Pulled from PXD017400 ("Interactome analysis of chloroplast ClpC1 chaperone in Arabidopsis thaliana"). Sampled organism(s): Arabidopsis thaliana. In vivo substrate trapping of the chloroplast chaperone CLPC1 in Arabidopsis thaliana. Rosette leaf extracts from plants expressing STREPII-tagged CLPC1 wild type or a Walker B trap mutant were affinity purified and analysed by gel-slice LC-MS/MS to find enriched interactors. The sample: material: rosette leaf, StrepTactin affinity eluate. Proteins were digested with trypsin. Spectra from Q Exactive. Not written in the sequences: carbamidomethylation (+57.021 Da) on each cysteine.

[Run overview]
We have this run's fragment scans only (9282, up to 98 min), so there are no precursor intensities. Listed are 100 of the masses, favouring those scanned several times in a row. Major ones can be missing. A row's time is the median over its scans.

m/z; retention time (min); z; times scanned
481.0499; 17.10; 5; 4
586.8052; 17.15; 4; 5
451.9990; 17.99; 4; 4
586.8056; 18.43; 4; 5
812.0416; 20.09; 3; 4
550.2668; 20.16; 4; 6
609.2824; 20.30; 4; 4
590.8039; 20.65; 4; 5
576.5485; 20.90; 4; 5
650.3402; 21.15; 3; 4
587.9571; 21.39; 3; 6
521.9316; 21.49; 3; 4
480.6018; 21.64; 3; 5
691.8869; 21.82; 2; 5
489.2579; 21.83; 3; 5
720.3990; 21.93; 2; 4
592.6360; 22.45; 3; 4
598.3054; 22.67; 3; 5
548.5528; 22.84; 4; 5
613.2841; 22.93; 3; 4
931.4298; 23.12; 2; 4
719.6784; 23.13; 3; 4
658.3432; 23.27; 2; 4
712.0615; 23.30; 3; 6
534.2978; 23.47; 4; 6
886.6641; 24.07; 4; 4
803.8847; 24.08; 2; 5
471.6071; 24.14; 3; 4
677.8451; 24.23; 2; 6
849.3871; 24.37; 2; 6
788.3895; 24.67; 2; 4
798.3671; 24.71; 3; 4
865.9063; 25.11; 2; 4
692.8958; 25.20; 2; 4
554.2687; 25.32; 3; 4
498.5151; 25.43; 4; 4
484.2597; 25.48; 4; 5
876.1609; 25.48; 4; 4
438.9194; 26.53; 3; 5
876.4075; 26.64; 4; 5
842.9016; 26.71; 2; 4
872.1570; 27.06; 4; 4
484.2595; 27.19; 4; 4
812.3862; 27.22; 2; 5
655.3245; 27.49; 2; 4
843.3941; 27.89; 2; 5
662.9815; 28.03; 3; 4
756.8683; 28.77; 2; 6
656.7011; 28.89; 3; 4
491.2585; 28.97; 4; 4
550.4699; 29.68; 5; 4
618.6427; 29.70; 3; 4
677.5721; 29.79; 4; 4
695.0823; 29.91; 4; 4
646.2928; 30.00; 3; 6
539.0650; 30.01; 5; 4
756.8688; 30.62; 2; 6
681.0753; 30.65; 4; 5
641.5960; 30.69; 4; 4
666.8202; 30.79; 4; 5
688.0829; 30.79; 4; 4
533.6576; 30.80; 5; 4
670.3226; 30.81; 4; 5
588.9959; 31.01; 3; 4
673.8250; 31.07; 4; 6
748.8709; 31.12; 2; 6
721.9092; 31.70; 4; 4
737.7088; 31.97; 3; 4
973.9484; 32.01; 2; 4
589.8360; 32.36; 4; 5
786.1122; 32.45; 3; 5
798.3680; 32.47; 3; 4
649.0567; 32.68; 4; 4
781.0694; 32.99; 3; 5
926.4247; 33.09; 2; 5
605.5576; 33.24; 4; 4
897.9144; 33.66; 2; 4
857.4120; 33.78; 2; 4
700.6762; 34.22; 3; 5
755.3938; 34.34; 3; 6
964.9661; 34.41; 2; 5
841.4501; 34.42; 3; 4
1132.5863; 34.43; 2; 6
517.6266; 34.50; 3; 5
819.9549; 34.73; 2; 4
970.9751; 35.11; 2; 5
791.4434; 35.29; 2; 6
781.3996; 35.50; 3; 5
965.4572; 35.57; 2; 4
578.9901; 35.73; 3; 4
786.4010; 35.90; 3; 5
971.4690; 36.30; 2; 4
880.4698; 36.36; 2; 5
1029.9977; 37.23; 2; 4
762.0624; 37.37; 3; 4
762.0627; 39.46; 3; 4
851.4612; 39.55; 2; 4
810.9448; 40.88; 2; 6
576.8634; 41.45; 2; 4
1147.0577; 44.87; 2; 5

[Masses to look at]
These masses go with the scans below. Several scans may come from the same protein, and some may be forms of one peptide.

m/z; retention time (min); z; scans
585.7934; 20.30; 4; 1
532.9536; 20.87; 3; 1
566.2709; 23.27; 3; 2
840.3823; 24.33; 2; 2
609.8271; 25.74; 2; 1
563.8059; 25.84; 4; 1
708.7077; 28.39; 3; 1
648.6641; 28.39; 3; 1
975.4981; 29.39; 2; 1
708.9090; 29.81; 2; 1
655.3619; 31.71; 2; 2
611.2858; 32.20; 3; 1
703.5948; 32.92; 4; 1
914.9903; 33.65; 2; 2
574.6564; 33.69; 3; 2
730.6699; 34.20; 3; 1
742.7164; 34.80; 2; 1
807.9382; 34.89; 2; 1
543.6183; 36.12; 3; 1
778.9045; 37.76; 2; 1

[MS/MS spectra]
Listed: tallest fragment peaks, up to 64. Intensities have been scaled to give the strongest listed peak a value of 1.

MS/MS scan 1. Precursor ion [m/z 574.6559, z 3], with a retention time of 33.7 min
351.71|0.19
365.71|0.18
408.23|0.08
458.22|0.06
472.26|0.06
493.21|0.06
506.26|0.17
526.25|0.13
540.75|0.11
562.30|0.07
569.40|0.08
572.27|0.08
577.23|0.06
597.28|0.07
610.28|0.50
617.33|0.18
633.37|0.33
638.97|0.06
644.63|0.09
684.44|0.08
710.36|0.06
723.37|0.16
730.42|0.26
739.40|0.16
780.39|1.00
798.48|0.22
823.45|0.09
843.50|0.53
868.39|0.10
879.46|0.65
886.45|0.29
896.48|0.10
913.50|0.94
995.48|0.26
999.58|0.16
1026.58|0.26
Assigned peaks:
| m/z | ion |
|---|---|
| 408.23 | y3 +FNK |
| 610.28 | y5 +SD |
| 723.37 | y6 +I |
| 780.39 | y7 +G |
| 879.46 | y8 +V |
| 633.37 | b5 |
| 730.42 | b6 +P |
| 365.71 | b6++ |
| 843.50 | b7 +I |
Ranked matches:
1. VKEYIPIVGISDFNK | 0.99

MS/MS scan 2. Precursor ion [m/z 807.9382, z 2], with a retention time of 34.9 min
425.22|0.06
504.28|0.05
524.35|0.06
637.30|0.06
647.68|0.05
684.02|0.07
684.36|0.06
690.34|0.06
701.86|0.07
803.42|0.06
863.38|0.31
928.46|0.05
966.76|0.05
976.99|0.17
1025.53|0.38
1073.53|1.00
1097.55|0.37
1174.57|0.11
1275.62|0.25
Assigned peaks:
| m/z | ion |
|---|---|
| 425.22 | y3 +SYR |
| 637.30 | y5 +PD |
| 863.38 | y7 +PE |
| 1073.53 | y9 +PL |
| 1174.57 | y10 +T |
| 1275.62 | y11 +T |
| 524.35 | b5-H2O |
Ranked matches:
1. LLLTTPLPEPDSYR | 0.90

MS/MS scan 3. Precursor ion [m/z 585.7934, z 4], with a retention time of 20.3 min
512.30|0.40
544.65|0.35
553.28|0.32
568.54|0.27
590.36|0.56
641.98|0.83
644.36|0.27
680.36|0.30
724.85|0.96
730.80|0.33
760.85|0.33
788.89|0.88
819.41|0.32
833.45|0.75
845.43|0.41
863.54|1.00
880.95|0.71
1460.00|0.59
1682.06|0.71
Assigned peaks:
| m/z | ion |
|---|---|
| 590.36 | y5 |
| 833.45 | y7 +DQ |
| 553.28 | y10++ +GSQ |
| 724.85 | y14++ |
| 788.89 | y15++ +K |
| 845.43 | y16++ +L |
| 880.95 | y17++ +A |
| 641.98 | y18+++ +Y |
Ranked matches:
1. SSELYALKGGNDGSQDQSSLKR | 0.90

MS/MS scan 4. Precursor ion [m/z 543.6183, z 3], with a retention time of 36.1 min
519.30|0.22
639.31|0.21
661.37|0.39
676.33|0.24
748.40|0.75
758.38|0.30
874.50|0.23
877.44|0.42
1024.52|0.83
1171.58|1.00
Assigned peaks:
| m/z | ion |
|---|---|
| 661.37 | y5 |
| 748.40 | y6 +S |
| 877.44 | y7 +E |
| 1024.52 | y8 +F |
| 1171.58 | y9 +F |
| 758.38 | y12++ +SEK |
Ranked matches:
1. ISEKFFESFPELR | 0.99

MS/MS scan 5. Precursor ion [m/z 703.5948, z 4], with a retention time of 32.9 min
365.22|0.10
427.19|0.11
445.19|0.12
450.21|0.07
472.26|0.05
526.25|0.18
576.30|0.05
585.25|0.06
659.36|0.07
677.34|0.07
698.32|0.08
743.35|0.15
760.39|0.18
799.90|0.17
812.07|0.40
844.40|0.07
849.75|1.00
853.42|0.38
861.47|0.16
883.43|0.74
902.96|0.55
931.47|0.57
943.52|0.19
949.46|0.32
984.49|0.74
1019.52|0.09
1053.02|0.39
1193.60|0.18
Assigned peaks:
| m/z | ion |
|---|---|
| 365.22 | y3 +FAK |
| 949.46 | y9 |
| 659.36 | y12++ +RLV |
| 760.39 | y14++ +SD |
| 853.42 | y16++ +AD |
| 902.96 | y17++ +V |
| 984.49 | y18++ +Y |
| 1053.02 | y19++ +H |
| 812.07 | y22+++ +DDV |
| 849.75 | y23+++ +I |
| 883.43 | y24+++ +T |
| 445.19 | internal-TIDD |
Ranked matches:
1. YTIDDVHYVADSDRLVPAGETEFAK | 0.90

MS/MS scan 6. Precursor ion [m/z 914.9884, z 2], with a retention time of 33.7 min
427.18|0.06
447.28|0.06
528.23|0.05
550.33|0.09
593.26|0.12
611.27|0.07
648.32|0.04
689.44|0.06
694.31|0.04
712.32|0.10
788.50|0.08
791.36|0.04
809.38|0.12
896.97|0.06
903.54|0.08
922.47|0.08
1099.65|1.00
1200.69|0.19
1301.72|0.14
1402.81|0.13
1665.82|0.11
Assigned peaks:
| m/z | ion |
|---|---|
| 689.44 | y6 |
| 788.50 | y7 +V |
| 903.54 | y8 +D |
| 1099.65 | y10 +PV |
| 550.33 | y10++ |
| 1200.69 | y11 +T |
| 1301.72 | y12 +T |
| 1402.81 | y13 +T |
| 427.18 | b4 |
| 528.23 | b5 +T |
| 611.27 | b6-H2O |
| 712.32 | b7-H2O |
| 809.38 | b8-H2O |
Ranked matches:
1. [-17.0265]-QSVETTTPVDVVSSLKR | 0.90

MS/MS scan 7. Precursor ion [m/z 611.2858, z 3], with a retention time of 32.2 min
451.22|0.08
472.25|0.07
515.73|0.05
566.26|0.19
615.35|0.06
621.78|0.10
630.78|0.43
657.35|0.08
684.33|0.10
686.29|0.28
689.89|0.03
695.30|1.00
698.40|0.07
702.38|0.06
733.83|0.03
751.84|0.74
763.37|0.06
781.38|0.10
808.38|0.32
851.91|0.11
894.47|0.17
Assigned peaks:
| m/z | ion |
|---|---|
| 657.35 | y4 |
| 451.22 | y6++ +ED |
| 515.73 | y7++ +E |
| 566.26 | y8++ +T |
| 630.78 | y9++ +E |
| 695.30 | y10++ +E |
| 751.84 | y11++ +L |
| 808.38 | y12++ +L |
| 851.91 | y13++ +S |
| 621.78 | y9-H2O++ |
| 686.29 | y10-H2O++ |
Ranked matches:
1. ESLLEETEEDYYRR | 0.99

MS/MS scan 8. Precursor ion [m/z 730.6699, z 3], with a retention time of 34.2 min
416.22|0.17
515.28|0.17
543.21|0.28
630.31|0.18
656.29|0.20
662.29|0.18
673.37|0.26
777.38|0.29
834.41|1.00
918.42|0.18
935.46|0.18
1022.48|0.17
Assigned peaks:
| m/z | ion |
|---|---|
| 416.22 | y4 |
| 515.28 | y5 +V |
| 630.31 | y6 +D |
| 777.38 | y7 +F |
| 834.41 | y8 +G |
| 935.46 | y9 +T |
| 1022.48 | y10 +S |
| 918.42 | b8 |
| 543.21 | internal-PNTDD |
Ranked matches:
1. YVLPNTDDYSSTGFDVDGPK | 0.90

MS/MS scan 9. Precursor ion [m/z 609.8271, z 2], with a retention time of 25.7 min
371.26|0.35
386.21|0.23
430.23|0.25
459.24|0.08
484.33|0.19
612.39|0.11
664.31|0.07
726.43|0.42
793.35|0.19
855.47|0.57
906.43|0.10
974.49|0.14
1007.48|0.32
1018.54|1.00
Assigned peaks:
| m/z | ion |
|---|---|
| 484.33 | y4 |
| 612.39 | y5 +Q |
| 726.43 | y6 +N |
| 855.47 | y7 +E |
| 1018.54 | y8 +Y |
Ranked matches:
1. SLYENQLPVR | 0.99

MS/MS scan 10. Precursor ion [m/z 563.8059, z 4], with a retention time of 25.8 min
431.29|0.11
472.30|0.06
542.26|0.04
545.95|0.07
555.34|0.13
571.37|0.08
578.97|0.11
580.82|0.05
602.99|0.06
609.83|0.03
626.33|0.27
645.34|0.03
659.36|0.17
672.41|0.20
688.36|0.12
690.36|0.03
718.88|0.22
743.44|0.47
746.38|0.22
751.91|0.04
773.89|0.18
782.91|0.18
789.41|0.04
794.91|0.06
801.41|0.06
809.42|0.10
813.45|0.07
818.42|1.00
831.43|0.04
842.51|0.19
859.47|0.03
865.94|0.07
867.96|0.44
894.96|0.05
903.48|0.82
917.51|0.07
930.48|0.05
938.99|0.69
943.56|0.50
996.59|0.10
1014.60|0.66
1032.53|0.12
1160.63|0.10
Assigned peaks:
| m/z | ion |
|---|---|
| 431.29 | y4 |
| 789.41 | y7 +END |
| 917.51 | y8 +K |
| 1032.53 | y9 +D |
| 1160.63 | y10 +K |
| 580.82 | y10++ |
| 645.34 | y11++ +E |
| 718.88 | y12++ +F |
| 782.91 | y13++ +Q |
| 818.42 | y14++ +A |
| 545.95 | y14+++ |
| 867.96 | y15++ +V |
| 578.97 | y15+++ |
| 903.48 | y16++ +A |
| 938.99 | y17++ +A |
| 626.33 | y17+++ |
| 659.36 | y18+++ +V |
| 773.89 | y13-H2O++ |
| 809.42 | y14-H2O++ |
| 894.96 | y16-NH3++ |
| 930.48 | y17-NH3++ |
Ranked matches:
1. YIVAAVAQFEKDKENDVGKK | 0.99

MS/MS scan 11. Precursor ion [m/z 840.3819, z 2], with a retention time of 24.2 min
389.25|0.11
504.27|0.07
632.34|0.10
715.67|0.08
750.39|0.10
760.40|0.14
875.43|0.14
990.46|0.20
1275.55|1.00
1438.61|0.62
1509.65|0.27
Assigned peaks:
| m/z | ion |
|---|---|
| 389.25 | y3 +ITR |
| 504.27 | y4 +D |
| 632.34 | y5 +Q |
| 760.40 | y6 +Q |
| 875.43 | y7 +D |
| 990.46 | y8 +D |
| 1275.55 | y11 +D[-18.0106]TS |
| 1438.61 | y12 +Y |
| 1509.65 | y13 +A |
Ranked matches:
1. GLAYD[-18.0106]TSDDQQDITR | 0.55
2. GLAYDT[-18.0106]SDDQQDITR | 0.20
3. GLAYDTS[-18.0106]DDQQDITR | 0.10
4. other | 0.15

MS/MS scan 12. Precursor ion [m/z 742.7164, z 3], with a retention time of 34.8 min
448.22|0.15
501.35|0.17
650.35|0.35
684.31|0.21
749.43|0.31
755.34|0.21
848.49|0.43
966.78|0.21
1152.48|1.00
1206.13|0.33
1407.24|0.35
Assigned peaks:
| m/z | ion |
|---|---|
| 650.35 | y6 |
| 749.43 | y7 +V |
| 848.49 | y8 +V |
| 1152.48 | b11 |
Ranked matches:
1. DFESNKESSGALIVVGSYVPK | 0.60
2. other | 0.40

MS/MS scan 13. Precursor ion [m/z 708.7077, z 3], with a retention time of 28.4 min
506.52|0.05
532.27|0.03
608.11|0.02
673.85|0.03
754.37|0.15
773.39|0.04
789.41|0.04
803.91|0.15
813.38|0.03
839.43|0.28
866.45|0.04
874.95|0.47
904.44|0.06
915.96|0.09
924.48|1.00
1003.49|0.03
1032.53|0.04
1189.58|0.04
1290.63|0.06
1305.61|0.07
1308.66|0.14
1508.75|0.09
Relative to scan 10, this peptide measures about 128.09 Da lighter. Shifted by that mass, divided by the ion's charge: scan 10's y8 to 789.41 (y7 here), y9 to 904.44 (y8 here), y10 to 1032.53 (y9 here), y14++ to 754.37 (y13++ here), y15++ to 803.91 (y14++ here).
Assigned peaks:
| m/z | ion |
|---|---|
| 532.27 | y5 |
| 789.41 | y7 +KE |
| 904.44 | y8 +D |
| 1032.53 | y9 +K |
| 1308.66 | y11 +FE |
| 754.37 | y13++ +AQ |
| 803.91 | y14++ +V |
| 839.43 | y15++ +A |
| 874.95 | y16++ +A |
| 924.48 | y17++ +V |
| 1290.63 | y11-H2O |
| 866.45 | y16-NH3++ |
| 915.96 | y17-NH3++ |
Ranked matches:
1. YIVAAVAQFEKDKENDVGK | 0.99

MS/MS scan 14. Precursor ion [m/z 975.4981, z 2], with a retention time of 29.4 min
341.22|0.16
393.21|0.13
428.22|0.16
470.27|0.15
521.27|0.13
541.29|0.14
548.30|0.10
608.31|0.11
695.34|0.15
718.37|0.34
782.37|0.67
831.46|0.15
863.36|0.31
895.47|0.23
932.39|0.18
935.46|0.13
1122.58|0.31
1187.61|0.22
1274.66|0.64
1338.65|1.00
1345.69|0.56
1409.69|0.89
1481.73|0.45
Assigned peaks:
| m/z | ion |
|---|---|
| 521.27 | y4 |
| 608.31 | y5 +S |
| 695.34 | y6 +S |
| 782.37 | y7 +S |
| 895.47 | y8 +I |
| 1122.58 | y10 +NL |
| 1338.65 | y12 +SE |
| 1409.69 | y13 +A |
| 341.22 | b3 +LLN |
| 541.29 | b5 +EA |
| 718.37 | y7-CH4SO |
| 831.46 | y8-CH4SO |
| 1274.66 | y12-CH4SO |
| 1345.69 | y13-CH4SO |
Ranked matches:
1. LLNEAASENLISSSQM[+15.9949]VK | 0.99

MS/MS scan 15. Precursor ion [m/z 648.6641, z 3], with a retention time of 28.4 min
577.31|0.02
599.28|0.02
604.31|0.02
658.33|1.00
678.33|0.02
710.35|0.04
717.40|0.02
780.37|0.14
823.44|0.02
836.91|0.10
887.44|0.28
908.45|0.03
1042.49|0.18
Assigned peaks:
| m/z | ion |
|---|---|
| 604.31 | y5 |
| 717.40 | y6 +L |
| 658.33 | y11++ |
| 780.37 | y13++ +ED |
| 836.91 | y14++ +L |
| 887.44 | y15++ +T |
| 599.28 | internal-PRTED |
Ranked matches:
1. GITLEDPRTEDLSQDVR | 0.90

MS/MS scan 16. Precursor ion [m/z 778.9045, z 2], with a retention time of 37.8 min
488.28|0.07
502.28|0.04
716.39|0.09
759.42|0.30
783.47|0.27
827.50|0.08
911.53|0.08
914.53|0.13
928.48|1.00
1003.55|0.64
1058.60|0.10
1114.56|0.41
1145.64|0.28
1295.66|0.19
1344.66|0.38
Assigned peaks:
| m/z | ion |
|---|---|
| 488.28 | y4 |
| 716.39 | y6 +LD |
| 928.48 | y8 +PD |
| 1114.56 | y9 +W |
| 1344.66 | y11 +TE |
Ranked matches:
1. IVTEWPDLDLEAR | 0.90
Further peaks fit a co-eluting peptide: LGIQSFQPILVEGR, 2+, precursor 778.94. Ions: y7 783.47, y8 911.53, y9 1058.60, y10 1145.64

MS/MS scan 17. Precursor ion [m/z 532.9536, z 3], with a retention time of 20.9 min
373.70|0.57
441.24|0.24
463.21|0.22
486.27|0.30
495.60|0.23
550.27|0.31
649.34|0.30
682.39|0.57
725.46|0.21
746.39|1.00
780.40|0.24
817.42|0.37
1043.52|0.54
Assigned peaks:
| m/z | ion |
|---|---|
| 550.27 | y4 |
| 649.34 | y5 +V |
| 746.39 | y6 +P |
| 373.70 | y6++ |
| 817.42 | y7 +A |
| 1043.52 | y9 +PE |
| 682.39 | y6-CH4SO |
Ranked matches:
1. LPTKNPEAPVM[+15.9949]LDR | 0.90

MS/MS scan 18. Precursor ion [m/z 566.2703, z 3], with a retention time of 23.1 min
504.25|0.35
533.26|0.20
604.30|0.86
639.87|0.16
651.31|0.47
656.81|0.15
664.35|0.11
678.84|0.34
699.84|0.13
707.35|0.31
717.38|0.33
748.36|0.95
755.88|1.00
Assigned peaks:
| m/z | ion |
|---|---|
| 604.30 | y6 |
| 717.38 | y7 +L |
| 651.31 | y12++ |
| 699.84 | y13++ +P |
| 748.36 | y14++ +P |
| 533.26 | b5 |
| 504.25 | internal-FNEL |
Ranked matches:
1. NSPPHGFNELADEAAK | 0.90

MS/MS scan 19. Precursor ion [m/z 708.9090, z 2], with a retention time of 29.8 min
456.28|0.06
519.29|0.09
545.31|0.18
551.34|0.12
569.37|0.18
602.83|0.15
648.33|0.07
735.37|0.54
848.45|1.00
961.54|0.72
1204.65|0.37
Assigned peaks:
| m/z | ion |
|---|---|
| 519.29 | y5 |
| 648.33 | y6 +E |
| 735.37 | y7 +S |
| 848.45 | y8 +L |
| 961.54 | y9 +L |
| 545.31 | y10++ +K |
| 1204.65 | y11 +D |
| 602.83 | y11++ |
| 456.28 | b4 |
| 569.37 | b5 +L |
Ranked matches:
1. VLDKLLSESGLSR | 0.99

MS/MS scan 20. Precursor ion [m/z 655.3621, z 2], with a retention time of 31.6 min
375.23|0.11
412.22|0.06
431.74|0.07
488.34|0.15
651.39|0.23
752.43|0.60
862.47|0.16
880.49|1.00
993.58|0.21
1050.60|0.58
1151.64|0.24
Assigned peaks:
| m/z | ion |
|---|---|
| 651.39 | y5 |
| 752.43 | y6 +T |
| 880.49 | y7 +Q |
| 993.58 | y8 +L |
| 1050.60 | y9 +G |
| 1151.64 | y10 +T |
| 431.74 | y7-H2O++ |
| 412.22 | b5-H2O |
Ranked matches:
1. SATGLQTYLLSR | 0.99

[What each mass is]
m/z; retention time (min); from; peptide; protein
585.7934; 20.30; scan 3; SSELYALKGGNDGSQDQSSLKR; UGGT
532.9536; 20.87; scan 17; LPTKNPEAPVM[+15.9949]LDR; OMT1
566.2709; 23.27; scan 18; NSPPHGFNELADEAAK; RLM3
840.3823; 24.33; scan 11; GLAYD[-18.0106]TSDDQQDITR (site uncertain); RCA
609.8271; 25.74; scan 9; SLYENQLPVR; UGGT
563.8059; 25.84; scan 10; YIVAAVAQFEKDKENDVGKK; At3g28290
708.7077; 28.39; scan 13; YIVAAVAQFEKDKENDVGK; At3g28290
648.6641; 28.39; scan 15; GITLEDPRTEDLSQDVR; UGGT
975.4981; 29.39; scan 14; LLNEAASENLISSSQM[+15.9949]VK; MRF3
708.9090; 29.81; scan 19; VLDKLLSESGLSR; UGGT
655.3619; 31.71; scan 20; SATGLQTYLLSR; At4g10320
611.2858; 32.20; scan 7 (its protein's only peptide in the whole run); ESLLEETEEDYYRR; Uncharacterized protein (A0A178VJL9) (rests on one peptide)
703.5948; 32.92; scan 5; YTIDDVHYVADSDRLVPAGETEFAK; T10O22.24 (Q9LM23)
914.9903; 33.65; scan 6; [-17.0265]-QSVETTTPVDVVSSLKR; ZEP
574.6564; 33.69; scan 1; VKEYIPIVGISDFNK; ASP2
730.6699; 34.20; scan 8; YVLPNTDDYSSTGFDVDGPK; UGGT
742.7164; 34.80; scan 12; DFESNKESSGALIVVGSYVPK (uncertain); T10O22.24 (Q9LM23), if the peptide is right
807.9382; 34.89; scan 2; LLLTTPLPEPDSYR; UGGT
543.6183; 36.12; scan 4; ISEKFFESFPELR; At5g45510
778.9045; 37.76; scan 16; IVTEWPDLDLEAR; UGGT

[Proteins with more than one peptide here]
- Scans 2, 3, 8, 9, 15, 16 and 19: 7 peptides of UDP-glucose:glycoprotein glucosyltransferase (UGGT, Q0WL80). These scans cover residues 277-293, 438-451, 520-529, 705-717, 1065-1084, 1199-1220 and 1554-1566 of its 1613 residues.
- Scans 10 and 13: 2 peptides of UPF0496 protein At3g28290 (At3g28290, P0DI78). These scans cover residues 128-147 of its 385 residues.